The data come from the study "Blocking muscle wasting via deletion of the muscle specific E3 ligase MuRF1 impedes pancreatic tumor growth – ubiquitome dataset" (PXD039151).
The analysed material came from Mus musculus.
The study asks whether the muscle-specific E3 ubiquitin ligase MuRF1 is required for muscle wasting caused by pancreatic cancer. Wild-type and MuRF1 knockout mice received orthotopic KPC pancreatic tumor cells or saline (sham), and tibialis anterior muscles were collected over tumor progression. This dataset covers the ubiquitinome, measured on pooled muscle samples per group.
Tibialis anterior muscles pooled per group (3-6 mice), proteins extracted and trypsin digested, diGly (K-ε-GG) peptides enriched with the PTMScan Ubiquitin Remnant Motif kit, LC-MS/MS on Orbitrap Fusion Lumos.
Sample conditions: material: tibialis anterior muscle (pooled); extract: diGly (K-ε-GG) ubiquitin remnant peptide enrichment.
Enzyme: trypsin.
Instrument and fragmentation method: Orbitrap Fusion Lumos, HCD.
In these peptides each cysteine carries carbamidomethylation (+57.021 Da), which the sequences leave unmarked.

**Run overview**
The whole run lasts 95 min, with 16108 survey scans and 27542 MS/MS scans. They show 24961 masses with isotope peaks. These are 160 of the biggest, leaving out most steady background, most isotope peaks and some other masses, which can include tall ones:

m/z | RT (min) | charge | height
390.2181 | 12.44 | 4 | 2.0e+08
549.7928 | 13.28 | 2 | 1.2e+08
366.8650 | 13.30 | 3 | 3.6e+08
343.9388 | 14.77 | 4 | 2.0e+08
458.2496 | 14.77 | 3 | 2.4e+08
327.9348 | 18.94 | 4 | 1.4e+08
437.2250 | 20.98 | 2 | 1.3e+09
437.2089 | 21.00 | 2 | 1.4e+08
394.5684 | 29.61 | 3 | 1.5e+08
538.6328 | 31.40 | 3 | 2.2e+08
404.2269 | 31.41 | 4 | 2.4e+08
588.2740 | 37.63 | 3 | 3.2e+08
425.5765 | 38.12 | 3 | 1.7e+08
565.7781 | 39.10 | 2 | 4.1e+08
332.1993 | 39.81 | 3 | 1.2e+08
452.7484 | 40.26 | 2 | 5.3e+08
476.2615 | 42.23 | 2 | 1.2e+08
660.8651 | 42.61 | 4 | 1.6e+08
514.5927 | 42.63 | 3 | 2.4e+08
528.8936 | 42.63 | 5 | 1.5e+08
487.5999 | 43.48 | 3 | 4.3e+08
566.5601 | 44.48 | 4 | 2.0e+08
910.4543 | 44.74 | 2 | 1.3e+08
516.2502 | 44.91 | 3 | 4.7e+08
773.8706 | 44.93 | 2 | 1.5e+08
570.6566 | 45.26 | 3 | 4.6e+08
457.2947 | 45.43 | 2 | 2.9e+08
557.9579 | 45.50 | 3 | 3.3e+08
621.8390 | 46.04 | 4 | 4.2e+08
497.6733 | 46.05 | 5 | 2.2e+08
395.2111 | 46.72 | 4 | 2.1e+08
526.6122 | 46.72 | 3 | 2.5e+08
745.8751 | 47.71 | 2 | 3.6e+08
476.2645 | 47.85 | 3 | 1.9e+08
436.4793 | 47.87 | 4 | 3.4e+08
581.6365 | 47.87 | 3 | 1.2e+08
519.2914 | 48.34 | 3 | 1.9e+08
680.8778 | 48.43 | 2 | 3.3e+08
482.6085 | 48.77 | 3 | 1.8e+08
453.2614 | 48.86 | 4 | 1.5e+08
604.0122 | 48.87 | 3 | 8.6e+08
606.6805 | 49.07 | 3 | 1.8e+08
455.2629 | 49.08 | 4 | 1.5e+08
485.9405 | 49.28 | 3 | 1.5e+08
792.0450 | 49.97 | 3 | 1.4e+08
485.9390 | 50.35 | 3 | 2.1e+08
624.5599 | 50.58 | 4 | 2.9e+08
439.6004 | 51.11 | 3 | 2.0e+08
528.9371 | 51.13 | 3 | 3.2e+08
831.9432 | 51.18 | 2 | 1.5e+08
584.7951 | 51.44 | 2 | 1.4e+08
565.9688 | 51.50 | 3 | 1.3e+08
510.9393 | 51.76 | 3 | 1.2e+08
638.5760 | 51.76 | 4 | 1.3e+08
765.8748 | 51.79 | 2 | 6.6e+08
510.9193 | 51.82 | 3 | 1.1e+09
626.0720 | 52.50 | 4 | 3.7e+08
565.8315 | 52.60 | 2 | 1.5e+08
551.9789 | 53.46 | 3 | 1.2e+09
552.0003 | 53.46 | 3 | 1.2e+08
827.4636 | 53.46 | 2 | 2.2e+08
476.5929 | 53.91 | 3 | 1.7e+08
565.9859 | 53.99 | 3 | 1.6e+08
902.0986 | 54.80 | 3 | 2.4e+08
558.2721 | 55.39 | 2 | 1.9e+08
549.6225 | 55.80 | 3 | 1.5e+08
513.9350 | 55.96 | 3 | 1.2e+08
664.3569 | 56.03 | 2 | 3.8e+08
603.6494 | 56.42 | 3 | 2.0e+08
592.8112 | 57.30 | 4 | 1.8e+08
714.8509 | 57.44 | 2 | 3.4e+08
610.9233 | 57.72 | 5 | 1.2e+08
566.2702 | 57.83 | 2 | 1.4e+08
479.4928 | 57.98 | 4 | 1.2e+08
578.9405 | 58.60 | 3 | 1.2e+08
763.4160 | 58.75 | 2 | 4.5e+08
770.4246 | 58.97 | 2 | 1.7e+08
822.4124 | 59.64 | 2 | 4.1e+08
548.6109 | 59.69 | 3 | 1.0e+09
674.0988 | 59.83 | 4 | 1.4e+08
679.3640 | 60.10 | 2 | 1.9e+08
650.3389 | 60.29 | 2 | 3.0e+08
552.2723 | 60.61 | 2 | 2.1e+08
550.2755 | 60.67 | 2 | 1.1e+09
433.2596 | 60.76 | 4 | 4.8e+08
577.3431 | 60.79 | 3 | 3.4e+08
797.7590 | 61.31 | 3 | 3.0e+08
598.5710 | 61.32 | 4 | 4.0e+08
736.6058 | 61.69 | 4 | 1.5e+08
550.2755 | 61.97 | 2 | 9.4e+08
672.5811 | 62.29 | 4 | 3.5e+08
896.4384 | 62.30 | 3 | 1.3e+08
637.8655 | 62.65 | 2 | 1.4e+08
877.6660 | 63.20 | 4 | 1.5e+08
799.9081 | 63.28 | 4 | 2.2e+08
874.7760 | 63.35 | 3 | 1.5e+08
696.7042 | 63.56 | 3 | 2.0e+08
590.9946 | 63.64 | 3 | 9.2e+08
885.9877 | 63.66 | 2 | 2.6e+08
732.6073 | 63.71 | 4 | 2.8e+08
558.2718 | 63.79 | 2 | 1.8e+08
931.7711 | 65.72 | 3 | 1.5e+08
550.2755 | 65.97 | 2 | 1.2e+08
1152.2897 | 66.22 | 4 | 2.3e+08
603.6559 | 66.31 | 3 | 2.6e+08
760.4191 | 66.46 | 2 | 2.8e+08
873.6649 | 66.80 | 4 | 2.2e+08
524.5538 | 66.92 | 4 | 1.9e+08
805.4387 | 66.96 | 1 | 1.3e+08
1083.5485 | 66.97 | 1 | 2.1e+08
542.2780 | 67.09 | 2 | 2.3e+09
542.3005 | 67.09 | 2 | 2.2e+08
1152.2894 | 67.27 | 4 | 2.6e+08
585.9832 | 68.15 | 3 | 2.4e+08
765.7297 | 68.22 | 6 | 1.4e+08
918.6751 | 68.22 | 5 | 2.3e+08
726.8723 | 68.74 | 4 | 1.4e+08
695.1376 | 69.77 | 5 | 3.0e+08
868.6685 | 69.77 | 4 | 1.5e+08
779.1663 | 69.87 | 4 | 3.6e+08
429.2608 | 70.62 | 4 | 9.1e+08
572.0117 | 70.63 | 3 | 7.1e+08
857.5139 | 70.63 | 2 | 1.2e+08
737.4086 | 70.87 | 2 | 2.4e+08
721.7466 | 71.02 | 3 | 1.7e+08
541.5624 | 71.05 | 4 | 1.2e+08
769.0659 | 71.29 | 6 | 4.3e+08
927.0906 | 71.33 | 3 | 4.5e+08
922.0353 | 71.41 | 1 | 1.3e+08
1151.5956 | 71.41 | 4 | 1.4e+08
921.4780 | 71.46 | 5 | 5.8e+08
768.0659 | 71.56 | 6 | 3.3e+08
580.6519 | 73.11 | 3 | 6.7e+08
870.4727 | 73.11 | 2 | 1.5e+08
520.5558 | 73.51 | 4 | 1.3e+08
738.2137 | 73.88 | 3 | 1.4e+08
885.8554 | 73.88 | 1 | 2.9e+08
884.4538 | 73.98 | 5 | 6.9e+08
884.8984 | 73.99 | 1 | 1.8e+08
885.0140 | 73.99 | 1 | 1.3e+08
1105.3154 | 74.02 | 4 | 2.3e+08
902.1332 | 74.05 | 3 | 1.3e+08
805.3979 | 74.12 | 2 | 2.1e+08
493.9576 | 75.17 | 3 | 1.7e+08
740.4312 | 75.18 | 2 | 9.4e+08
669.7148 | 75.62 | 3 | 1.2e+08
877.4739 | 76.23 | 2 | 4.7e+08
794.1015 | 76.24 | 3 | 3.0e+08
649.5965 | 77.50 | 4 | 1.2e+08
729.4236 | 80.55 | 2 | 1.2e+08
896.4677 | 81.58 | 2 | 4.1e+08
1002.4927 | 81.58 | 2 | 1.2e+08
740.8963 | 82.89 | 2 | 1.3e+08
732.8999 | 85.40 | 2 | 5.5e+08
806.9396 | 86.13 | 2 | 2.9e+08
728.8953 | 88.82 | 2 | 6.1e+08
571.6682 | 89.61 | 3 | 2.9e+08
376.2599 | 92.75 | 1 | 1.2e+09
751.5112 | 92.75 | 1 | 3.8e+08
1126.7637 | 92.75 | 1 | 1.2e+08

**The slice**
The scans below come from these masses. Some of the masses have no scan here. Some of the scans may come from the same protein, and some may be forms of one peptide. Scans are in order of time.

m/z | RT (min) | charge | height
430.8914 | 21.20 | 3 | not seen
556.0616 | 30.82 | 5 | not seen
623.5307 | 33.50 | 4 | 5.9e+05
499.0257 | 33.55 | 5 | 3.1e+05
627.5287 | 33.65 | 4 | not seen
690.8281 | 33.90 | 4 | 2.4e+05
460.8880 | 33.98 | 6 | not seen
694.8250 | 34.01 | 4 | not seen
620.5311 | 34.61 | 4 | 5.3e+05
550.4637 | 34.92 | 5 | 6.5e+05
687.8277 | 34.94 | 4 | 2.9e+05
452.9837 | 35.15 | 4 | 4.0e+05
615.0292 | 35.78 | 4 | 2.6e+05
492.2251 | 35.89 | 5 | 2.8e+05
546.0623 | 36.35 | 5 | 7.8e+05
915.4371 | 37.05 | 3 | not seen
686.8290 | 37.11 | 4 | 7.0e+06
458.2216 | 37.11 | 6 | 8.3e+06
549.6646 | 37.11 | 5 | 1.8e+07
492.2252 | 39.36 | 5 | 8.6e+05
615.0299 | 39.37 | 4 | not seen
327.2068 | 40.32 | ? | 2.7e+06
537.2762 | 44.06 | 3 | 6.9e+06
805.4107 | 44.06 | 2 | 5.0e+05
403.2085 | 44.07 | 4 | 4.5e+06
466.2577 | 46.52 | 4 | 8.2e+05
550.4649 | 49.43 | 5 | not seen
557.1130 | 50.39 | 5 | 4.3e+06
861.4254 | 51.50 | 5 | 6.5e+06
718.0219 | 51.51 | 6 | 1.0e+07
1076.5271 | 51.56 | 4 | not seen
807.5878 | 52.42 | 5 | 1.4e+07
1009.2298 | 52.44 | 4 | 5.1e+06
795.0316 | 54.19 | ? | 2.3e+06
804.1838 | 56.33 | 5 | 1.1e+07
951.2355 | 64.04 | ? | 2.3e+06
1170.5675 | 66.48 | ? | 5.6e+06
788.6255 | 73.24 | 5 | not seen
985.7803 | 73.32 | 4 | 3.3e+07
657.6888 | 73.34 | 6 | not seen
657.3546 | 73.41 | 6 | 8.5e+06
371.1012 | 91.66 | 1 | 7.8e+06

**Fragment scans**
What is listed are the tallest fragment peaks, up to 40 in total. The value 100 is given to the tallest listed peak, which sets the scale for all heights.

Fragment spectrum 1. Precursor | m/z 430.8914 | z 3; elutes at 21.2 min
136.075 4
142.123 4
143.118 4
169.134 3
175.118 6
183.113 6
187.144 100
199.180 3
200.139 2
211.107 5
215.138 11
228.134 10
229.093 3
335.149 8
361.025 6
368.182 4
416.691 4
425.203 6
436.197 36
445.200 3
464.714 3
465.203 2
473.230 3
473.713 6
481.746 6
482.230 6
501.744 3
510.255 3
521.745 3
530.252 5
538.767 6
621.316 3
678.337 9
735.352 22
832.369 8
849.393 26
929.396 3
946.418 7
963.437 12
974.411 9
Rank 1: TILNNGK(gg)TCR, 99%
Ion assignments: 175.118: y1, 187.144: a2, 200.139: internal LN-28, 215.138: b2, 228.134: internal LN, 229.093: internal NN, 335.149: y2, 368.182: y5^2, 416.691: y6-17^2, 425.203: y6^2, 436.197: y3, 473.713: y7-17^2, 482.230: y7^2, 530.252: y8-17^2, 538.767: y8^2, 678.337: y4, 735.352: y5, 832.369: y6-17, 849.393: y6, 946.418: y7-17, 963.437: y7

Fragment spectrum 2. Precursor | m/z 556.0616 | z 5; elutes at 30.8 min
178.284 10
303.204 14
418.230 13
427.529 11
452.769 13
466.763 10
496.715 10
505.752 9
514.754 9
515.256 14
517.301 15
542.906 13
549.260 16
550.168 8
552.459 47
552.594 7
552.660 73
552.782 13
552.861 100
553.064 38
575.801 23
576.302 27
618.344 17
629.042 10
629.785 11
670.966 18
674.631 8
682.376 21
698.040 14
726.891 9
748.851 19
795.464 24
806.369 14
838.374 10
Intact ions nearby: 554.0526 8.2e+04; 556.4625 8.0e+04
Rank 1: LRQFHLHW(diox)GSSDDHGSEHTVDGVK, 90%
Ion assignments: 303.204: y3, 418.230: y4, 427.529: y12^3, 466.763: b7^2, 505.752: y10-18^2, 514.754: y10^2, 517.301: y5, 542.906: y16^3, 552.459: p-18^5, 552.660: p-17^5, 552.861: p-17^5+i, 553.064: p-17^5+2i, 575.801: b8^2, 576.302: b8^2+i, 618.344: y6, 674.631: b17^3, 682.376: b5, 748.851: b12^2, 795.464: b6, 806.369: b13^2

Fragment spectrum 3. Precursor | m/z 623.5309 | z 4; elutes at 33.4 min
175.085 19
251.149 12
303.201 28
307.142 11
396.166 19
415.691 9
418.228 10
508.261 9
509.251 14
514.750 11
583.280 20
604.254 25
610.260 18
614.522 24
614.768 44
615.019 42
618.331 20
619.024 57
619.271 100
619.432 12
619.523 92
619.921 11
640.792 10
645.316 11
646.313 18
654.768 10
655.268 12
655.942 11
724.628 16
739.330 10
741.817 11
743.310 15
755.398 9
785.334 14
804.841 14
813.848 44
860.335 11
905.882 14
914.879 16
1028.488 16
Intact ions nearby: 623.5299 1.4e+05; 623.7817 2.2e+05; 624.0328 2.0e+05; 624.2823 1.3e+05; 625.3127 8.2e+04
Compared with scan 2, this peptide measures about 285.18 Da lighter. The peaks in common include that scan's y3, y4 and y10^2.
Rank 1: QFHLHW(ox)GSSDDHGSEHTVDGVK, 90%
Ion assignments: 251.149: internal HL, 303.201: y3, 396.166: b3-17, 418.228: y4, 508.261: b4-18, 509.251: b4-17, 514.750: y10^2, 583.280: y11^2, 610.260: y17^3, 619.024: p-18^4, 619.271: p-17^4, 619.523: p-17^4+i, 640.792: y12^2, 645.316: b5-18, 646.313: b5-17, 654.768: b11-18^2, 655.268: b11-17^2, 655.942: y18^3, 739.330: y20^3, 741.817: y14^2, 755.398: y7, 785.334: y15^2, 804.841: y16-18^2, 813.848: y16^2, 860.335: b15-17^2, 905.882: y17-18^2, 914.879: y17^2, 1028.488: y10

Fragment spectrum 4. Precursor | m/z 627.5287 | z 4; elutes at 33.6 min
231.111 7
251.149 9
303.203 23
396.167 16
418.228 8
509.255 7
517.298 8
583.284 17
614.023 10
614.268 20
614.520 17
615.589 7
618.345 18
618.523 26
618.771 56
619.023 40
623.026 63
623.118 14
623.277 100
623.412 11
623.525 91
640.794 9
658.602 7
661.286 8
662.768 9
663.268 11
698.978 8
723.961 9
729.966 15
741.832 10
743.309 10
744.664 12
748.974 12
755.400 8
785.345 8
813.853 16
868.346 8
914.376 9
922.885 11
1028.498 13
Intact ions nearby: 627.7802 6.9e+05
Compared with scan 2, this peptide measures about 269.19 Da lighter. Recurring here: scan 2's y3, y4, y5 and y6. Moved by the same mass, divided by the ion's charge: that scan's b12^2 to 614.268 (b10^2 here).
Rank 1: QFHLHW(diox)GSSDDHGSEHTVDGVK, 90%
Ion assignments: 251.149: internal HL, 303.203: y3, 396.167: b3-17, 418.228: y4, 509.255: b4-17, 517.298: y5, 583.284: y11^2, 614.268: b10^2, 615.589: y17^3, 618.345: y6, 623.026: p-18^4, 623.277: p-17^4, 623.525: p-17^4+i, 640.794: y12^2, 661.286: y18^3, 662.768: b11-18^2, 663.268: b11-17^2, 698.978: y19^3, 741.832: y14^2, 744.664: y20^3, 755.400: y7, 785.345: y15^2, 813.853: y16^2, 868.346: b15-17^2, 914.376: y17-17^2, 922.885: y17^2, 1028.498: y10

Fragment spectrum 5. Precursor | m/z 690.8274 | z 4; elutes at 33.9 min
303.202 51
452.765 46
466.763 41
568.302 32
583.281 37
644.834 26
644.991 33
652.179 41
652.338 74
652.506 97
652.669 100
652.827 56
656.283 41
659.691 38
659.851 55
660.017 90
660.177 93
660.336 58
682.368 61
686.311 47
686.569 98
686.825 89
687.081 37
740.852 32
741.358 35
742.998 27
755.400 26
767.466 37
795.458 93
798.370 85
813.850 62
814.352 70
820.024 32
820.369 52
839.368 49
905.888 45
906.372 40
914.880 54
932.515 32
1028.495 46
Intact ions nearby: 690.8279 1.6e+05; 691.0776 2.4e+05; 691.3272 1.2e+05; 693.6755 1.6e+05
Rank 1: LRQFHLHW(ox)GSSDDHGSEHTVDGVK, 40%
Ion assignments: 303.202: y3, 466.763: b7^2, 583.281: y11^2, 682.368: b5, 686.569: p-17^4, 686.825: p-17^4+i, 687.081: p-17^4+2i, 740.852: b12^2, 741.358: b12^2+i, 755.400: y7, 767.466: a6, 795.458: b6, 798.370: b13^2, 813.850: y16^2, 814.352: y16^2+i, 820.024: b21^3, 905.888: y17-18^2, 906.372: y17-17^2, 914.880: y17^2, 932.515: b7, 1028.495: y10

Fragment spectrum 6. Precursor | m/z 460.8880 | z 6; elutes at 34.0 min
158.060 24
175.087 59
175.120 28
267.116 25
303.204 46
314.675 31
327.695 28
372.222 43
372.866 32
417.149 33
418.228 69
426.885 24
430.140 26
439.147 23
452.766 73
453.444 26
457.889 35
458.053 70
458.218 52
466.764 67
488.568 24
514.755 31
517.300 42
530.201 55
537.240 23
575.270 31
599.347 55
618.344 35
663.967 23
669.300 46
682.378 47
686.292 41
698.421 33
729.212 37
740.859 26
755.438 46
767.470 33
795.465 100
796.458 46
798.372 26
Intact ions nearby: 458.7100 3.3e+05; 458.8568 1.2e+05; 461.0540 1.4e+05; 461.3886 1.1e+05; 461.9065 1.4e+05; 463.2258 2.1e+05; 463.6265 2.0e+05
Against scan 3, the neutral mass is about 269.19 Da heavier. Shared peaks include scan 3's y3, y4 and y10^2.
Rank 1: LRQFHLHW(ox)GSSDDHGSEHTVDGVK, 70%
Ion assignments: 303.204: y3, 418.228: y4, 426.885: b10^3, 457.889: p-18^6, 458.053: p-17^6, 458.218: p-17^6+i, 466.764: b7^2, 514.755: y10^2, 517.300: y5, 618.344: y6, 669.300: b17^3, 682.378: b5, 740.859: b12^2, 767.470: a6, 795.465: b6, 798.372: b13^2

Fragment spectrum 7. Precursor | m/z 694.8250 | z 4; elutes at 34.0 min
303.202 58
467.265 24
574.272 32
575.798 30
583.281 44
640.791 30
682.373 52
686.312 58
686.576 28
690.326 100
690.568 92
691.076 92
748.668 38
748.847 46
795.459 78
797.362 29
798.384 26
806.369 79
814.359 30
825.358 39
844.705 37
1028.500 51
Rank 1: LRQFHLHW(diox)GSSDDHGSEHTVDGVK, 40%
Ion assignments: 303.202: y3, 574.272: y11-18^2, 575.798: b8^2, 583.281: y11^2, 640.791: y12^2, 682.373: b5, 690.326: p-18^4, 690.568: p-17^4, 748.847: b12^2, 795.459: b6, 797.362: b13-18^2, 806.369: b13^2, 825.358: b21^3, 1028.500: y10

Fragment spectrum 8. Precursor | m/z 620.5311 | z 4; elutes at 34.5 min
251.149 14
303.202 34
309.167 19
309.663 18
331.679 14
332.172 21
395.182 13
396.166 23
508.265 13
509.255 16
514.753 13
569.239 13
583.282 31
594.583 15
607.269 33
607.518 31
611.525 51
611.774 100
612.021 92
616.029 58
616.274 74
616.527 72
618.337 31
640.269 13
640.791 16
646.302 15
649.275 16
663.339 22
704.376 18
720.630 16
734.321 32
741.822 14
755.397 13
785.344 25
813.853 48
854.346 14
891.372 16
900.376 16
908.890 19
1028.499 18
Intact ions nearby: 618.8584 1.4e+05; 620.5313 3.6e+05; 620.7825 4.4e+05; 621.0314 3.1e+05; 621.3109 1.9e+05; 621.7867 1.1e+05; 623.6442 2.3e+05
Rank 1: QFHLHW(kyn)GSSDDHGSEHTVDGVK, 40%
Ion assignments: 251.149: internal HL, 303.202: y3, 332.172: b5^2, 395.182: b3-18, 396.166: b3-17, 508.265: b4-18, 509.255: b4-17, 514.753: y10^2, 583.282: y11^2, 616.029: p-18^4, 616.274: p-17^4, 616.527: p-17^4+i, 618.337: y6, 640.791: y12^2, 646.302: b5-17, 649.275: b11-17^2, 663.339: b5, 741.822: y14^2, 755.397: y7, 785.344: y15^2, 813.853: y16^2, 854.346: b15-17^2, 900.376: y17-17^2, 908.890: y17^2, 1028.499: y10

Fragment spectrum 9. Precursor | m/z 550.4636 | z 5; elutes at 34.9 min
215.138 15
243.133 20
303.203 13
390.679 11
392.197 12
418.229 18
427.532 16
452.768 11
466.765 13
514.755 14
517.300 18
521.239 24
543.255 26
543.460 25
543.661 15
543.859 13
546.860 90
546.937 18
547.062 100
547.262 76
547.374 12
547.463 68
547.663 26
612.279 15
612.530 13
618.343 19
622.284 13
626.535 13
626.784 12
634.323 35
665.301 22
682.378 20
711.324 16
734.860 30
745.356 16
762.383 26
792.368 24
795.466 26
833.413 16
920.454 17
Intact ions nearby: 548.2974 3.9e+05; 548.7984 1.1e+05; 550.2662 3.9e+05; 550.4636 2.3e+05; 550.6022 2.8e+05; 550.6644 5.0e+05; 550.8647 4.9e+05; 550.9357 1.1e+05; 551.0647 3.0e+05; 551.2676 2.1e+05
Relative to scan 2, this peptide measures about 27.99 Da lighter. The peaks in common include that scan's b6, b7^2, y3, y4, y5, y6, y10^2 and y12^3. Shifted by that mass, divided by the ion's charge: that scan's b12^2 to 734.860, b13^2 to 792.368, b17^3 to 665.301.
Rank 1: LRQFHLHW(kyn)GSSDDHGSEHTVDGVK, 80%
Ion assignments: 303.203: y3, 418.229: y4, 427.532: y12^3, 466.765: b7^2, 514.755: y10^2, 517.300: y5, 546.860: p-18^5, 547.062: p-17^5, 547.262: p-17^5+i, 547.463: p-17^5+2i, 547.663: p-17^5+3i, 618.343: y6, 622.284: b16^3, 665.301: b17^3, 682.378: b5, 734.860: b12^2, 792.368: b13^2, 795.466: b6

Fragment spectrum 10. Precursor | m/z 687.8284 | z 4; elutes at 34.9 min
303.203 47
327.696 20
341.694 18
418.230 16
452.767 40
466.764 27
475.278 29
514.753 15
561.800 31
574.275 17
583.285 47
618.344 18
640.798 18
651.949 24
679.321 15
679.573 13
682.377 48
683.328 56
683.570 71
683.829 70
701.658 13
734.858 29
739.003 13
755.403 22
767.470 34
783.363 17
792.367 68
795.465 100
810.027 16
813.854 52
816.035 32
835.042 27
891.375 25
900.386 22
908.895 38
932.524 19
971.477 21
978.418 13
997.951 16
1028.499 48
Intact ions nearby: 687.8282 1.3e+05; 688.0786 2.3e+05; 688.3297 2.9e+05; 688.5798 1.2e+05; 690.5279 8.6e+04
Relative to scan 2, this peptide measures about 27.99 Da lighter. Shared peaks include that scan's b5, b6, b7^2, y3, y4, y6 and y10^2. Shifted by that mass, divided by the ion's charge: that scan's b8^2 to 561.800, b12^2 to 734.858, b13^2 to 792.367.
Rank 1: LRQFHLHW(kyn)GSSDDHGSEHTVDGVK, 90%
Ion assignments: 303.203: y3, 341.694: b5^2, 418.230: y4, 466.764: b7^2, 514.753: y10^2, 561.800: b8^2, 574.275: b14^3, 583.285: y11^2, 618.344: y6, 640.798: y12^2, 651.949: y18^3, 682.377: b5, 683.328: p-18^4, 683.570: p-17^4, 734.858: b12^2, 755.403: y7, 767.470: a6, 783.363: b13-18^2, 792.367: b13^2, 795.465: b6, 813.854: y16^2, 816.035: b21^3, 835.042: b22^3, 900.386: y17-17^2, 908.895: y17^2, 932.524: b7, 971.477: y9, 1028.499: y10

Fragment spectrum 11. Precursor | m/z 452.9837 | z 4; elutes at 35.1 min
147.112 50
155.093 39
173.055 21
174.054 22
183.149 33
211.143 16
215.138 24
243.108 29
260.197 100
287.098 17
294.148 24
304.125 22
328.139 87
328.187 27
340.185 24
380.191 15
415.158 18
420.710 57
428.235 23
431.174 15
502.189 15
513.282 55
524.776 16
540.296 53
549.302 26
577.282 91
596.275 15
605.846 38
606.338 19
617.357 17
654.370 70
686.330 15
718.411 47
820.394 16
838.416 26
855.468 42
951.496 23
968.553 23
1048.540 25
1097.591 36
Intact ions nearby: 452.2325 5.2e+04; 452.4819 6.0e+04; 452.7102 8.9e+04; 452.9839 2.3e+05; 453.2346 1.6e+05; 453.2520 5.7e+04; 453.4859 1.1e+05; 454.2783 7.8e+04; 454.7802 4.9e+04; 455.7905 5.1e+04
Rank 1: GDNQSPIELHTK(gg)DIK, 99%
Ion assignments: 147.112: y1, 173.055: b2, 183.149: internal PI-28, 211.143: internal PI, 243.108: internal NQ, 260.197: y2, 287.098: b3, 340.185: internal PIE, 380.191: internal ELH, 415.158: b4, 428.235: y6^2, 502.189: b5, 540.296: y8-18^2, 549.302: y8^2, 596.275: internal HTK(gg)D, 605.846: y9^2, 617.357: y4, 654.370: y10^2, 718.411: y5, 855.468: y6, 968.553: y7, 1097.591: y8

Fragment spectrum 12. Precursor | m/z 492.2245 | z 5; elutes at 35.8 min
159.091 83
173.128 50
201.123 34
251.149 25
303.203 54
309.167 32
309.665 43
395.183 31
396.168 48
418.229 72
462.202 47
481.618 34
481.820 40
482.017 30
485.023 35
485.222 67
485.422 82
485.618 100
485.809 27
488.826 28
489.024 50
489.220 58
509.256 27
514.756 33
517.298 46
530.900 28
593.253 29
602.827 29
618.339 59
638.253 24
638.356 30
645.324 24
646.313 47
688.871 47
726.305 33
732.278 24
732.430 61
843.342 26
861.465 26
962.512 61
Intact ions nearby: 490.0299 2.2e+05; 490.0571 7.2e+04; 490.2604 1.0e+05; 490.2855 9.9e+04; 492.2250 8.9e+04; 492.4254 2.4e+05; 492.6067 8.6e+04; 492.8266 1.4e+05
Rank 1: QFHLHWGSSD(-h2o)DHGSEHTVDGVK, 10% or QFHLHWGSSDD(-h2o)HGSEHTVDGVK, 10% or QFHLHWGSS(-h2o)DDHGSEHTVDGVK, 5% or QFHLHWGS(-h2o)SDDHGSEHTVDGVK, 5%
The site of the modification is ambiguous.
Ion assignments (top candidate): 159.091: W immonium, 303.203: y3, 395.183: b3-18, 396.168: b3-17, 418.229: y4, 488.826: p-17^5, 489.024: p-17^5+i, 489.220: p-17^5+2i, 509.256: b4-17, 514.756: y10^2, 517.298: y5, 618.339: y6, 638.253: b11-17^2, 645.324: b5-18, 646.313: b5-17, 843.342: b15-17^2

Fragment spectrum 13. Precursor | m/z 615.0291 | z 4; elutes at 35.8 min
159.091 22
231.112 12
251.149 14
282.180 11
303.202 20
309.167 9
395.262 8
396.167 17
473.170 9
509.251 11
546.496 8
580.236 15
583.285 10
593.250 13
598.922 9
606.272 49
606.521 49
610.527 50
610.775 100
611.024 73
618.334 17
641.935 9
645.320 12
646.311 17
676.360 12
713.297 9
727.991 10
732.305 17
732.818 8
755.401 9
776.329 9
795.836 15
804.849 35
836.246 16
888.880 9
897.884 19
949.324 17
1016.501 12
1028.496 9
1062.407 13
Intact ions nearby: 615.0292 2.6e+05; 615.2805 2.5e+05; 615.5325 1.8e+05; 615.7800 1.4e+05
Rank 1: QFHLHWGSSD(-h2o)DHGSEHTVDGVK, 15% or QFHLHWGSSDD(-h2o)HGSEHTVDGVK, 15% or QFHLHWGSS(-h2o)DDHGSEHTVDGVK, 10%
The site of the modification is ambiguous.
Ion assignments (top candidate): 159.091: W immonium, 251.149: internal HL, 303.202: y3, 396.167: b3-17, 509.251: b4-17, 583.285: y11^2, 598.922: y17^3, 610.527: p-18^4, 610.775: p-17^4, 611.024: p-17^4+i, 618.334: y6, 645.320: b5-18, 646.311: b5-17, 727.991: y20^3, 732.818: y14^2, 755.401: y7, 776.329: y15^2, 795.836: y16-18^2, 804.849: y16^2, 888.880: y17-18^2, 897.884: y17^2, 1028.496: y10

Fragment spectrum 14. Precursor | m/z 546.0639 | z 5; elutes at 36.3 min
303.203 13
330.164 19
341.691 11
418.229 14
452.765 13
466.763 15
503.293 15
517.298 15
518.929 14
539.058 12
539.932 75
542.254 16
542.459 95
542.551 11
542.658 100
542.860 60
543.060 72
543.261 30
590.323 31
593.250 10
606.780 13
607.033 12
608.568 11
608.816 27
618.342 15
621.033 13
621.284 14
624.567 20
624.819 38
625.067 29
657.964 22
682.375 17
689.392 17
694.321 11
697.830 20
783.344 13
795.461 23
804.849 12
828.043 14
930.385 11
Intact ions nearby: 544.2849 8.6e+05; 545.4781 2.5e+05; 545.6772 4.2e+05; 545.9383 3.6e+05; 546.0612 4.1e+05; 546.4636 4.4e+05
Rank 1: LRQFHLHWGSSD(-h2o)DHGSEHTVDGVK, 10% or LRQFHLHWGSSDD(-h2o)HGSEHTVDGVK, 10% or LRQFHLHWGSS(-h2o)DDHGSEHTVDGVK, 5% or LRQFHLHWGS(-h2o)SDDHGSEHTVDGVK, 5%
The site of the modification is ambiguous.
Ion assignments (top candidate): 303.203: y3, 341.691: b5^2, 418.229: y4, 466.763: b7^2, 517.298: y5, 542.459: p-18^5, 542.658: p-17^5, 542.860: p-17^5+i, 543.060: p-17^5+2i, 543.261: p-17^5+3i, 618.342: y6, 657.964: b17^3, 682.375: b5, 795.461: b6, 804.849: y16^2

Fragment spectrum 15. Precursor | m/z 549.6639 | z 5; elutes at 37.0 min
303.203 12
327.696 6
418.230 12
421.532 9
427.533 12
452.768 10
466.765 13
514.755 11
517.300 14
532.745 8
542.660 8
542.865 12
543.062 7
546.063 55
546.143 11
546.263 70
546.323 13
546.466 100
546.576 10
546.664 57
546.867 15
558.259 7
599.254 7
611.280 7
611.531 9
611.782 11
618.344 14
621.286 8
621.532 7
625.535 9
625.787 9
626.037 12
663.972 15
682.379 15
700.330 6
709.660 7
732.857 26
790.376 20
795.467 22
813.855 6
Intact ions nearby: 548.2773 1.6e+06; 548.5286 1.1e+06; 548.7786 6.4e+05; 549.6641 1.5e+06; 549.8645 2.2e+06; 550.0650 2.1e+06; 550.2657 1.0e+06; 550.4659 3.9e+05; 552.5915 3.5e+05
Against scan 10, the neutral mass is about 4.00 Da lighter. Recurring here: that scan's b5, b6, b7^2, y3, y4, y6, y10^2 and y16^2. Shifted by that mass, divided by the ion's charge: scan 10's b12^2 to 732.857, b13^2 to 790.376.
Rank 1: LRQFHLHWGSSDDHGSEHTVDGVK, 99%
Ion assignments: 303.203: y3, 418.230: y4, 427.533: y12^3, 466.765: b7^2, 514.755: y10^2, 517.300: y5, 546.063: p-18^5, 546.263: p-17^5, 546.466: p-17^5+i, 546.664: p-17^5+2i, 546.867: p-17^5+3i, 618.344: y6, 663.972: b17^3, 682.379: b5, 709.660: b18^3, 732.857: b12^2, 790.376: b13^2, 795.467: b6, 813.855: y16^2

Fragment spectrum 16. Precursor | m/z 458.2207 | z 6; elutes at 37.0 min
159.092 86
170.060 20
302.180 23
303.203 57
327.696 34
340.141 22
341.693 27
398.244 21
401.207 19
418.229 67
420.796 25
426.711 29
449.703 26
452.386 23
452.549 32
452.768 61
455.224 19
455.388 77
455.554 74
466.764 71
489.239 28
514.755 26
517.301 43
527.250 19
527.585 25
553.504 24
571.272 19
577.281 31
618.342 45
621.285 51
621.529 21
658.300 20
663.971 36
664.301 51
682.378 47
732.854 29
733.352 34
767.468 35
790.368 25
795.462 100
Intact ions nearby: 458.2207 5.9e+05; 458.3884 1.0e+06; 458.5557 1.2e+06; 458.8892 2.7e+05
Same neutral mass as scan 15, at another charge and at about the same time. The peaks in common include scan 15's b12^2, b13^2, b17^3, y3, y4, y5, y6 and y10^2.
Rank 1: LRQFHLHWGSSDDHGSEHTVDGVK, 99%
Ion assignments: 159.092: W immonium, 303.203: y3, 341.693: b5^2, 398.244: b3, 401.207: y4-17, 418.229: y4, 455.224: p-18^6, 455.388: p-17^6, 455.554: p-17^6+i, 466.764: b7^2, 514.755: y10^2, 517.301: y5, 527.250: b13^3, 527.585: b13^3+i, 618.342: y6, 663.971: b17^3, 664.301: b17^3+i, 682.378: b5, 732.854: b12^2, 733.352: b12^2+i, 767.468: a6, 790.368: b13^2, 795.462: b6

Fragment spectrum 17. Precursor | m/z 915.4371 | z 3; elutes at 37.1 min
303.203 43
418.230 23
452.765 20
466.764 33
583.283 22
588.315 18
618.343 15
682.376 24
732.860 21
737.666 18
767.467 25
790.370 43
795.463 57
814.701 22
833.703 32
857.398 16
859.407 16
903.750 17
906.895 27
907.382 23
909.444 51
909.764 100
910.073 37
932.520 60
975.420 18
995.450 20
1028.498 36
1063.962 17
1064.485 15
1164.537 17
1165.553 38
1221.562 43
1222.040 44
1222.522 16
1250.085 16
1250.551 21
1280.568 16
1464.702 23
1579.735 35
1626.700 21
The same neutral mass as scan 15, at another charge and at about the same time. The peaks in common include scan 15's b5, b6, b7^2, b12^2, b13^2, y3, y4 and y6.
Rank 1: LRQFHLHWGSSDDHGSEHTVDGVK, 99%
Ion assignments: 303.203: y3, 418.230: y4, 466.764: b7^2, 583.283: y11^2, 588.315: b9^2, 618.343: y6, 682.376: b5, 732.860: b12^2, 767.467: a6, 790.370: b13^2, 795.463: b6, 906.895: y17^2, 909.764: p-17^3, 932.520: b7, 975.420: y18^2, 995.450: b17^2, 1028.498: y10, 1165.553: y11, 1221.562: b21^2, 1280.568: y12, 1464.702: b12, 1579.735: b13, 1626.700: y16

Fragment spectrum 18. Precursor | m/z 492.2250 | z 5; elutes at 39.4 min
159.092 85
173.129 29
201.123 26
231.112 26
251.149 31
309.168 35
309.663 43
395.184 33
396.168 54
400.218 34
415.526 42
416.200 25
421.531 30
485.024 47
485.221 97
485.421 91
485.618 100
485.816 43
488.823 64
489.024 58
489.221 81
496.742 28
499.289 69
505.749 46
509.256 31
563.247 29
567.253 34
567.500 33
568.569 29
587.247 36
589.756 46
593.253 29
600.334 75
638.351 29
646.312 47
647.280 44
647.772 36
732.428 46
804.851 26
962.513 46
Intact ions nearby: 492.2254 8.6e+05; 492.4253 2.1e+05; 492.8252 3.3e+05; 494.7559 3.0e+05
Rank 1: QFHLHWGSSDDHGSEHTVD(-h2o)GVK, 35%
Ion assignments: 159.092: W immonium, 173.129: internal TV-28, 201.123: internal TV, 251.149: internal HL, 395.184: b3-18, 396.168: b3-17, 400.218: y4, 416.200: b6-18^2, 421.531: y12^3, 488.823: p-17^5, 489.024: p-17^5+i, 489.221: p-17^5+2i, 496.742: y10-18^2, 499.289: y5, 505.749: y10^2, 509.256: b4-17, 589.756: b10-17^2, 600.334: y6, 646.312: b5-17, 804.851: y16^2

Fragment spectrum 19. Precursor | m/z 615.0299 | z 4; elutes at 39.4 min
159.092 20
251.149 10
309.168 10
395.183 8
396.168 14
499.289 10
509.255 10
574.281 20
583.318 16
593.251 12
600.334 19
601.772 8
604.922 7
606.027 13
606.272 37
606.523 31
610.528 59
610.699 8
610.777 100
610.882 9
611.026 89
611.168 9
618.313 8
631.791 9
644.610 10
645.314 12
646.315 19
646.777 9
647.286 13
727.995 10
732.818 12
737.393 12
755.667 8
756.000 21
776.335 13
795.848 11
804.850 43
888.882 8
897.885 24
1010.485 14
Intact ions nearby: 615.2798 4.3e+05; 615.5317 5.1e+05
Rank 1: unassigned

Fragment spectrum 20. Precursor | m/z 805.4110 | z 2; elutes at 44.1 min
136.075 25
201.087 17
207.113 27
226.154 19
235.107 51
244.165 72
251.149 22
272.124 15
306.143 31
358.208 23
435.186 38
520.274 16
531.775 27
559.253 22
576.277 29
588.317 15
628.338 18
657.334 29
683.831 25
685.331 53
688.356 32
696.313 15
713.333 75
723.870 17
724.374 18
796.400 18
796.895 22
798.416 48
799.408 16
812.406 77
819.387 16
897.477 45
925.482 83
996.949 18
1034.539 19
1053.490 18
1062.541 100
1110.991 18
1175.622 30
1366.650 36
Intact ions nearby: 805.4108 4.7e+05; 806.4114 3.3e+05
Rank 1: YAAELHLVHW(diox)NPK, 90%
Ion assignments: 136.075: Y immonium, 201.087: internal AE, 207.113: a2, 226.154: y2-18, 235.107: b2, 244.165: y2, 251.149: internal LH, 272.124: internal AAE, 306.143: b3, 358.208: y3, 435.186: b4, 531.775: y8^2, 559.253: y4-17, 576.277: y4, 588.317: y9^2, 657.334: a6, 683.831: b11^2, 685.331: b6, 688.356: y11^2, 696.313: y5-17, 713.333: y5, 723.870: y12^2, 724.374: y12^2+i, 796.400: p-18^2, 796.895: p-17^2, 798.416: b7, 812.406: y6, 897.477: b8, 925.482: y7, 1034.539: b9, 1062.541: y8, 1175.622: y9, 1366.650: b11

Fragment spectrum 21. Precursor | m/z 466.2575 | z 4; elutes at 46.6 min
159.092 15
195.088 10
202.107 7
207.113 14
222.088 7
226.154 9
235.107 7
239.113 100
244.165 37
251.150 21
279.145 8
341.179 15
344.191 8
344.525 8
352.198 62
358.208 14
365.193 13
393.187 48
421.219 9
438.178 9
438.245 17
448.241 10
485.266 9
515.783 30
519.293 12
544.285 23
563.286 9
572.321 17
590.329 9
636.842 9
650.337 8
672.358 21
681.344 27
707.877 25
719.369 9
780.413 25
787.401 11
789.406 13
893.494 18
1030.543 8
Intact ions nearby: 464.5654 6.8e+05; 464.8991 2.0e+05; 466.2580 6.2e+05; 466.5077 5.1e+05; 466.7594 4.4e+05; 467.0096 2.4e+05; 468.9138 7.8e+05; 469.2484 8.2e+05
Rank 1: GVKYAAELHLVHWNPK, 99%
Ion assignments: 159.092: W immonium, 207.113: internal YA-28, 226.154: y2-18, 235.107: internal YA, 244.165: y2, 251.150: b5-18^2, 341.179: y5^2, 344.191: y8^3, 344.525: y8^3+i, 358.208: y3, 485.266: b9^2, 515.783: y8^2, 519.293: b5, 544.285: y4, 572.321: y9^2, 590.329: b6, 636.842: y10^2, 672.358: y11^2, 681.344: y5, 707.877: y12^2, 719.369: b7, 780.413: y6, 789.406: y13^2, 893.494: y7, 1030.543: y8

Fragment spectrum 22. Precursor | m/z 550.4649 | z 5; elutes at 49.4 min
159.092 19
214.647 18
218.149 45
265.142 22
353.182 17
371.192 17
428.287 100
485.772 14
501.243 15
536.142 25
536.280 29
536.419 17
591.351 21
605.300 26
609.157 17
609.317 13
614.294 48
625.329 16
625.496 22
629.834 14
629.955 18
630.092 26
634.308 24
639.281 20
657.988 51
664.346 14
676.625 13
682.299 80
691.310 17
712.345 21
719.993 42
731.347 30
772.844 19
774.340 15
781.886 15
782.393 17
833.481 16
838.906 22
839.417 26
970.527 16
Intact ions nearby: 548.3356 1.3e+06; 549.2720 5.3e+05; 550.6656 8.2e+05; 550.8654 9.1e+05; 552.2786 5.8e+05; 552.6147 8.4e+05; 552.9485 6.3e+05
Rank 1: (ac)-AKEWGYASHNGPDHWHELYPIAK, 99%
Ion assignments: 159.092: W immonium, 214.647: y4^2, 218.149: y2, 353.182: b3-18, 371.192: b3, 428.287: y4, 485.772: y8^2, 501.243: internal KEWG, 591.351: y5, 605.300: y15^3, 614.294: b5, 634.308: y16^3, 639.281: b16^3, 657.988: y17^3, 682.299: b17^3, 712.345: y18^3, 719.993: b18^3, 731.347: y19^3, 774.340: b19^3, 781.886: y13^2, 782.393: y13^2+i, 833.481: y7, 838.906: y14^2, 970.527: y8

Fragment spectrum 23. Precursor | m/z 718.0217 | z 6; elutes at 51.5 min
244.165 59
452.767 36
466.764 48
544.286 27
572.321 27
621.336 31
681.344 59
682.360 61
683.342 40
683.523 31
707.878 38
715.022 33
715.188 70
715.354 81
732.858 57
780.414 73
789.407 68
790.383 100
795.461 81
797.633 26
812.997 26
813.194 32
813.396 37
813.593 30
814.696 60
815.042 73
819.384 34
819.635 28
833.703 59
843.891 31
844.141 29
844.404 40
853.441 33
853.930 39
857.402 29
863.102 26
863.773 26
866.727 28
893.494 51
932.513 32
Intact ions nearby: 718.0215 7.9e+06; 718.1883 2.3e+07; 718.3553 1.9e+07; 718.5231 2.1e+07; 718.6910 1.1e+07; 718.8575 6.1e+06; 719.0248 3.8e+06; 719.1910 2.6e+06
Against scan 17, this peptide measures about 1558.80 Da heavier. Shared peaks include scan 17's b6, b7, b7^2, b12^2 and b13^2.
Rank 1: LRQFHLHWGSSDDHGSEHTVDGVKYAAELHLVHWNPK, 90%
Ion assignments: 244.165: y2, 466.764: b7^2, 544.286: y4, 572.321: y9^2, 621.336: y16^3, 681.344: y5, 707.878: y12^2, 715.022: p-18^6, 715.188: p-17^6, 715.354: p-17^6+i, 732.858: b12^2, 780.414: y6, 789.407: y13^2, 790.383: b13^2, 795.461: b6, 814.696: b21^3, 833.703: b22^3, 853.441: y14^2, 863.102: y23^3, 866.727: b23^3, 893.494: y7, 932.513: b7

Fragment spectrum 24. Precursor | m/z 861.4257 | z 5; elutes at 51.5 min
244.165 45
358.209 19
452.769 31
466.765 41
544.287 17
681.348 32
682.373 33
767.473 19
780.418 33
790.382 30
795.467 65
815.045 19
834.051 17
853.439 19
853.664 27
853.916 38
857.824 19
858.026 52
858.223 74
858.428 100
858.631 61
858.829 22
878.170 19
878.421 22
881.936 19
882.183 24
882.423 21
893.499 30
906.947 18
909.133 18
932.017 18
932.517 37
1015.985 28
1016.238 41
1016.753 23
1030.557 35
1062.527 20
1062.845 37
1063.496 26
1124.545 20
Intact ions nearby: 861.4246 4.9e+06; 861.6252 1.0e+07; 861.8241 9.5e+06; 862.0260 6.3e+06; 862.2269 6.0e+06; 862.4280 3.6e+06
The same neutral mass as scan 23, in a different charge state and at about the same time. The peaks in common include that scan's b7, b7^2, b13^2, y2, y4, y5, y6 and y7.
Rank 1: LRQFHLHWGSSDDHGSEHTVDGVKYAAELHLVHWNPK, 90%
Ion assignments: 244.165: y2, 358.209: y3, 466.765: b7^2, 544.287: y4, 681.348: y5, 682.373: b5, 767.473: a6, 780.418: y6, 790.382: b13^2, 795.467: b6, 857.824: p-18^5, 858.026: p-17^5, 858.223: p-17^5+i, 858.428: p-17^5+2i, 858.631: p-17^5+3i, 878.421: b15-18^2, 893.499: y7, 932.517: b7, 1030.557: y8, 1124.545: y30^3

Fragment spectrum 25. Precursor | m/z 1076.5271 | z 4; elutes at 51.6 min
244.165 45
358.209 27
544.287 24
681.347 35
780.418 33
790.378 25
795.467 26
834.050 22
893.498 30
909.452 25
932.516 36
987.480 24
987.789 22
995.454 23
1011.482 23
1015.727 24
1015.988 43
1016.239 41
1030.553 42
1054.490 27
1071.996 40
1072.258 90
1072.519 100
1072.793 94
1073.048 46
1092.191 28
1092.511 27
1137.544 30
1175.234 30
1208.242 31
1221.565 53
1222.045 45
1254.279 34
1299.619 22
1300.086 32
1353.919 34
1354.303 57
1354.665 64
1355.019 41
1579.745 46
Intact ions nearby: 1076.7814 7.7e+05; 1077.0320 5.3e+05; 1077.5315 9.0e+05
The same neutral mass as scan 23, at another charge and at about the same time. Shared peaks include that scan's b6, b7, b13^2, y2, y4, y5, y6 and y7.
Rank 1: LRQFHLHWGSSDDHGSEHTVDGVKYAAELHLVHWNPK, 90%
Ion assignments: 244.165: y2, 358.209: y3, 544.287: y4, 681.347: y5, 780.418: y6, 790.378: b13^2, 795.467: b6, 893.498: y7, 932.516: b7, 987.480: b26^3, 995.454: b17^2, 1030.553: y8, 1072.258: p-17^4, 1137.544: b30^3, 1175.234: b31^3, 1208.242: b32^3, 1221.565: b21^2, 1299.619: b23^2, 1354.665: b24-18^2, 1579.745: b13

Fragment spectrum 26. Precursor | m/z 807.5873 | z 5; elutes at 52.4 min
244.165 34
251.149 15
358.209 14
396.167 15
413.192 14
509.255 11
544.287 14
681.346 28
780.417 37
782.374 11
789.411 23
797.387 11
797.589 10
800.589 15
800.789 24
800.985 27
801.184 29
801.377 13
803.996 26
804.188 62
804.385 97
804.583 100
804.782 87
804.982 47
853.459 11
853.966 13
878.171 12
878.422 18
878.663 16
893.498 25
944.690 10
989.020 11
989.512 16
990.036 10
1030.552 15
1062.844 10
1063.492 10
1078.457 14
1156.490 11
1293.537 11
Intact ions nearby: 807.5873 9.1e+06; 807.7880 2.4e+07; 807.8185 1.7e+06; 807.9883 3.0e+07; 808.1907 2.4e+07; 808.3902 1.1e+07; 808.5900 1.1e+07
Against scan 25, this peptide measures about 269.18 Da lighter. The peaks in common include scan 25's y2, y3, y4, y5, y6, y7 and y8.
Rank 1: QFHLHWGSSDDHGSEHTVDGVKYAAELHLVHWNPK, 90%
Ion assignments: 244.165: y2, 358.209: y3, 396.167: b3-17, 413.192: b3, 509.255: b4-17, 544.287: y4, 681.346: y5, 780.417: y6, 789.411: y13^2, 804.188: p-17^5, 804.385: p-17^5+i, 804.583: p-17^5+2i, 804.782: p-17^5+3i, 853.459: y14^2, 853.966: y14^2+i, 893.498: y7, 989.020: y17^2, 1030.552: y8, 1156.490: b21-17^2, 1293.537: b11-17

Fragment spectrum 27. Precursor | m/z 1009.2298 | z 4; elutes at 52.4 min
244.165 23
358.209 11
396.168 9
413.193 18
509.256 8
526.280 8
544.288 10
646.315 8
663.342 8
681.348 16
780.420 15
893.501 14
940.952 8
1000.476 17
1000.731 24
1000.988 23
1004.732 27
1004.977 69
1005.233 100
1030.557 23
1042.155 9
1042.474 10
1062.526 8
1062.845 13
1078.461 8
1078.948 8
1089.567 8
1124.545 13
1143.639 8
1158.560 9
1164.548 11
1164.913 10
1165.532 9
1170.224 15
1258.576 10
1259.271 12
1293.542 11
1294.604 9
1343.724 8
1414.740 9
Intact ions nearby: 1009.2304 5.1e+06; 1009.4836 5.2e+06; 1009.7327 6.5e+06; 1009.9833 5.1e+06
Same neutral mass as scan 26, in a different charge state and at about the same time. The peaks in common include that scan's b3, y2, y3, y4, y5, y6, y7 and y8.
Rank 1: QFHLHWGSSDDHGSEHTVDGVKYAAELHLVHWNPK, 90%
Ion assignments: 244.165: y2, 358.209: y3, 396.168: b3-17, 413.193: b3, 509.256: b4-17, 526.280: b4, 544.288: y4, 646.315: b5-17, 663.342: b5, 681.348: y5, 780.420: y6, 893.501: y7, 1004.732: p-18^4, 1004.977: p-17^4, 1005.233: p-17^4+i, 1030.557: y8, 1062.526: y29^3, 1078.461: b19-17^2, 1124.545: y30^3, 1143.639: y9, 1170.224: y31^3, 1293.542: b11-17, 1343.724: y11, 1414.740: y12

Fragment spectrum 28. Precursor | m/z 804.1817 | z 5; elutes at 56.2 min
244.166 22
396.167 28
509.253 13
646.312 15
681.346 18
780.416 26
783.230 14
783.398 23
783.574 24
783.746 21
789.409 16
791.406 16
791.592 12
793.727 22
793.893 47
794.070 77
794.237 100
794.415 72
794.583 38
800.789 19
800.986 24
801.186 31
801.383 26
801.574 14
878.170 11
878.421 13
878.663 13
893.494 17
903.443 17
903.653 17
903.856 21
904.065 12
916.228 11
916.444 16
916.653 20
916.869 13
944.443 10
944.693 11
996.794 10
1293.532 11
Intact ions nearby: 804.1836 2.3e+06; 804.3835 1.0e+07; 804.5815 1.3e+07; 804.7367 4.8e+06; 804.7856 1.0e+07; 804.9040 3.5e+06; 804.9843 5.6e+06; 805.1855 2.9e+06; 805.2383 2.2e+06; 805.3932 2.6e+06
Against scan 27, the neutral mass is about 17.02 Da lighter. The peaks in common include scan 27's y2, y5, y6 and y7. Shifted by that mass: that scan's b3 to 396.167, b4 to 509.253, b5 to 646.312.
Rank 1: (pyro)-QFHLHWGSSDDHGSEHTVDGVKYAAELHLVHWNPK, 90%
Ion assignments: 244.166: y2, 396.167: b3, 509.253: b4, 646.312: b5, 681.346: y5, 780.416: y6, 789.409: y13^2, 893.494: y7, 1293.532: b11

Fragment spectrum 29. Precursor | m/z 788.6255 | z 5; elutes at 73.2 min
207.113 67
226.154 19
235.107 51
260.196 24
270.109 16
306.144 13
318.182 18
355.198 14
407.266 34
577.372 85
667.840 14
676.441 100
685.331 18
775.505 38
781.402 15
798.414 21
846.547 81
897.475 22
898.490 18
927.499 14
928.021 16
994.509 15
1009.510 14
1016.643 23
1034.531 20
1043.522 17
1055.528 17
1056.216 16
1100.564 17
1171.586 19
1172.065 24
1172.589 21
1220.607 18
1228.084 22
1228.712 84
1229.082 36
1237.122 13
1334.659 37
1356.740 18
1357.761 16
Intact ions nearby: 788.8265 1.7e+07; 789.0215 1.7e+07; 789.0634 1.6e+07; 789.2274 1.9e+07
Compared with scan 20, this peptide measures about 2329.28 Da heavier. The peaks in common include scan 20's b2, b3, b6, b7, b8 and b9.
Rank 1: YAAELHLVHWNPKYNTFGEALKQPDGIAVVGIFLK, 99%
Ion assignments: 207.113: a2, 226.154: internal PK, 235.107: b2, 260.196: y2, 270.109: internal PDG, 306.144: b3, 318.182: internal GIF, 407.266: y3, 577.372: y5, 667.840: b11^2, 676.441: y6, 685.331: b6, 775.505: y7, 798.414: b7, 846.547: y8, 897.475: b8, 928.021: y18^2, 1016.643: y10, 1034.531: b9, 1055.528: b28^3, 1171.586: b20^2, 1220.607: b10, 1228.712: y12, 1334.659: b11

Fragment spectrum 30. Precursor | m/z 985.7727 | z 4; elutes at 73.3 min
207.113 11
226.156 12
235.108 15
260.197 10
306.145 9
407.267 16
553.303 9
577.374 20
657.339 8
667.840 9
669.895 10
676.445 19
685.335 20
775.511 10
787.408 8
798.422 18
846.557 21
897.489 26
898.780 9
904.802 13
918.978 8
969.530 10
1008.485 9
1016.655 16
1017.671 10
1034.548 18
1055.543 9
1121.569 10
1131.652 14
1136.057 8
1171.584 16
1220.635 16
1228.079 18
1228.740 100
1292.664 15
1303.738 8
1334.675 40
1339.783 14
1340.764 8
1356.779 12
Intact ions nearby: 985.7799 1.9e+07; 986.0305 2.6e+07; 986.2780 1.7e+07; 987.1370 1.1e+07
Rank 1: YAAELHLVHWNPKYNTFGEALKQ(deam)PDGIAVVGIFLK, 25% or YAAELHLVHWNPKYNTFGEALKQPDGIAVVGIFLK with an M+1 precursor, 25% or YAAELHLVHWNPKYN(deam)TFGEALKQPDGIAVVGIFLK, 10%
Ion assignments (top candidate): 207.113: a2, 226.156: internal PK, 235.108: b2, 260.197: y2, 306.145: b3, 407.267: y3, 553.303: internal PDGIAV, 577.374: y5, 657.339: a6, 667.840: b11^2, 676.445: y6, 685.335: b6, 775.511: y7, 798.422: b7, 846.557: y8, 897.489: b8, 904.802: b23^3, 918.978: b15^2, 969.530: y26^3, 1016.655: y10, 1034.548: b9, 1136.057: b19^2, 1171.584: b20^2, 1220.635: b10, 1228.740: y12, 1303.738: y24^2, 1334.675: b11, 1339.783: y13-18, 1340.764: y13-17

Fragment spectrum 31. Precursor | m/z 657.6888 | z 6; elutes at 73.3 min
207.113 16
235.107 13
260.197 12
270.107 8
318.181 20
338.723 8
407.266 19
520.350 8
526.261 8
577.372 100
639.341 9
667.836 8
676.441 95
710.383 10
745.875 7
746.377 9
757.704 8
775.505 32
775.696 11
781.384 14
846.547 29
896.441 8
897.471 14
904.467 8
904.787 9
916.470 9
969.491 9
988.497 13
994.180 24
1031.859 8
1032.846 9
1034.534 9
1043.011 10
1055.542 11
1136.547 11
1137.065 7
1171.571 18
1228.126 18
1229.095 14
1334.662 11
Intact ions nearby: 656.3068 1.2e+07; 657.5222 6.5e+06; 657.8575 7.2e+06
Rank 1: YAAELHLVHWNPKYNTFGEALKQPDGIAVVGIFLK with an M+2 precursor, 95%
Ion assignments: 207.113: a2, 235.107: b2, 260.197: y2, 270.107: internal PDG, 318.181: internal GIF, 338.723: y6^2, 407.266: y3, 520.350: y4, 577.372: y5, 667.836: b11^2, 676.441: y6, 757.704: b19^3, 775.505: y7, 781.384: b20^3, 846.547: y8, 904.467: b23^3, 969.491: b16^2, 1031.859: b27^3, 1034.534: b9, 1043.011: b17^2, 1055.542: b28^3, 1171.571: b20^2, 1228.126: b21^2, 1334.662: b11

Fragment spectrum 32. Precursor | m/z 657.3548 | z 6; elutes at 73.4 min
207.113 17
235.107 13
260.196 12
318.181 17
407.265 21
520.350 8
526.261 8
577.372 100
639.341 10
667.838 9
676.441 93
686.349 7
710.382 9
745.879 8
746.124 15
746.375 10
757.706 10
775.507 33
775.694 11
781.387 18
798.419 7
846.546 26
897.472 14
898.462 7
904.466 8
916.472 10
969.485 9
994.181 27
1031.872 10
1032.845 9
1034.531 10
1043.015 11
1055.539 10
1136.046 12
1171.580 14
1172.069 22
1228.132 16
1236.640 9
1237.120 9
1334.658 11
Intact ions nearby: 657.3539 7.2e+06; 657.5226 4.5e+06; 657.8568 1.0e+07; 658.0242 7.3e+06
Same neutral mass as scan 29, at another charge and at about the same time. Shared peaks include scan 29's b20^2, b28^3, y2, y3, y5, y6, y7 and y8.
Rank 1: YAAELHLVHWNPKYNTFGEALKQPDGIAVVGIFLK, 99%
Ion assignments: 207.113: a2, 235.107: b2, 260.196: y2, 318.181: internal GIF, 407.265: y3, 520.350: y4, 577.372: y5, 667.838: b11^2, 676.441: y6, 757.706: b19^3, 775.507: y7, 781.387: b20^3, 798.419: b7, 846.546: y8, 897.472: b8, 904.466: b23^3, 969.485: b16^2, 994.181: b26^3, 1031.872: b27^3, 1034.531: b9, 1043.015: b17^2, 1055.539: b28^3, 1136.046: b19^2, 1171.580: b20^2, 1228.132: b21^2, 1334.658: b11

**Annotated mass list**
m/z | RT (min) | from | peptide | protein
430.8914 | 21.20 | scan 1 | TILNNGK(gg)TCR | Ca3
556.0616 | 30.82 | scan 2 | LRQFHLHW(diox)GSSDDHGSEHTVDGVK | Ca3
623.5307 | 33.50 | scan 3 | QFHLHW(ox)GSSDDHGSEHTVDGVK | Ca3
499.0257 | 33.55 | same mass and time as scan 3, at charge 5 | QFHLHW(ox)GSSDDHGSEHTVDGVK | Ca3
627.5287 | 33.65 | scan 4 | QFHLHW(diox)GSSDDHGSEHTVDGVK | Ca3
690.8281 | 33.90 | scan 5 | LRQFHLHW(ox)GSSDDHGSEHTVDGVK (only a guess) | Ca3, if the peptide is right
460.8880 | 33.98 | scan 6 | LRQFHLHW(ox)GSSDDHGSEHTVDGVK (uncertain) | Ca3, if the peptide is right
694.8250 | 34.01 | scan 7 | LRQFHLHW(diox)GSSDDHGSEHTVDGVK (only a guess) | Ca3, if the peptide is right
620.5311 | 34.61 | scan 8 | QFHLHW(kyn)GSSDDHGSEHTVDGVK (only a guess) | Ca3, if the peptide is right
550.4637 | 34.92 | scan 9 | LRQFHLHW(kyn)GSSDDHGSEHTVDGVK (uncertain) | Ca3, if the peptide is right
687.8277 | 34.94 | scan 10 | LRQFHLHW(kyn)GSSDDHGSEHTVDGVK | Ca3
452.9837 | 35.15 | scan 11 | GDNQSPIELHTK(gg)DIK | Ca3
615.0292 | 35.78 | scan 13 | QFHLHWGSSD(-h2o)DHGSEHTVDGVK (only a guess) | Ca3, if the peptide is right
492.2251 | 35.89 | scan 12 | QFHLHWGSSD(-h2o)DHGSEHTVDGVK (only a guess) | Ca3, if the peptide is right
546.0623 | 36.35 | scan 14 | LRQFHLHWGSSD(-h2o)DHGSEHTVDGVK (only a guess) | Ca3, if the peptide is right
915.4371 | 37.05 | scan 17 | LRQFHLHWGSSDDHGSEHTVDGVK | Ca3
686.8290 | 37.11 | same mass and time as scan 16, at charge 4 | LRQFHLHWGSSDDHGSEHTVDGVK | Ca3
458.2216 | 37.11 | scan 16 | LRQFHLHWGSSDDHGSEHTVDGVK | Ca3
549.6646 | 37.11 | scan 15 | LRQFHLHWGSSDDHGSEHTVDGVK | Ca3
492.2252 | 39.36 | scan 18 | QFHLHWGSSDDHGSEHTVD(-h2o)GVK (only a guess) | Ca3, if the peptide is right
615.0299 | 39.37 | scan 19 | not assigned | -
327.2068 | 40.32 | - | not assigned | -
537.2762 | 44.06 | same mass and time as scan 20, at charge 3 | YAAELHLVHW(diox)NPK | Ca3
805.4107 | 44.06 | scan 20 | YAAELHLVHW(diox)NPK | Ca3
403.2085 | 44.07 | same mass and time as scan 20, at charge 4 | YAAELHLVHW(diox)NPK | Ca3
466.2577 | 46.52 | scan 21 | GVKYAAELHLVHWNPK | Ca3
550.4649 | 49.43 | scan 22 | (ac)-AKEWGYASHNGPDHWHELYPIAK | Ca3
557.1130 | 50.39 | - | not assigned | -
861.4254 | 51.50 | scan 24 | LRQFHLHWGSSDDHGSEHTVDGVKYAAELHLVHWNPK | Ca3
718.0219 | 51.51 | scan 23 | LRQFHLHWGSSDDHGSEHTVDGVKYAAELHLVHWNPK | Ca3
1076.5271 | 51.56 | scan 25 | LRQFHLHWGSSDDHGSEHTVDGVKYAAELHLVHWNPK | Ca3
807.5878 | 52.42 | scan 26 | QFHLHWGSSDDHGSEHTVDGVKYAAELHLVHWNPK | Ca3
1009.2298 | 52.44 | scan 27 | QFHLHWGSSDDHGSEHTVDGVKYAAELHLVHWNPK | Ca3
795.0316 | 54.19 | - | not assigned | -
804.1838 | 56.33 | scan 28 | (pyro)-QFHLHWGSSDDHGSEHTVDGVKYAAELHLVHWNPK | Ca3
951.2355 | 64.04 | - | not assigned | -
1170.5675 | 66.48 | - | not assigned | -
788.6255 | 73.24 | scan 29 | YAAELHLVHWNPKYNTFGEALKQPDGIAVVGIFLK | Ca3
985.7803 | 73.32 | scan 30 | YAAELHLVHWNPKYNTFGEALKQ(deam)PDGIAVVGIFLK (only a guess) | Ca3, if the peptide is right
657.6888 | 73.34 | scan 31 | YAAELHLVHWNPKYNTFGEALKQPDGIAVVGIFLK with an M+2 precursor | Ca3
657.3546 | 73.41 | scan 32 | YAAELHLVHWNPKYNTFGEALKQPDGIAVVGIFLK | Ca3
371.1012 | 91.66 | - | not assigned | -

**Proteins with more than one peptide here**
- Scans 1, 2, 3, 4, 10, 11, 15, 16, 17, 20, 21, 22, 23, 24, 25, 26, 27, 28, 29, 31 and 32: 10 peptides of Carbonic anhydrase 3 (Ca3, P16015). These scans cover residues 2-39, 58-67 and 90-148 of its 260 residues. Scans 5, 6, 7, 8, 9, 12, 13, 14, 18 and 30 may belong here too.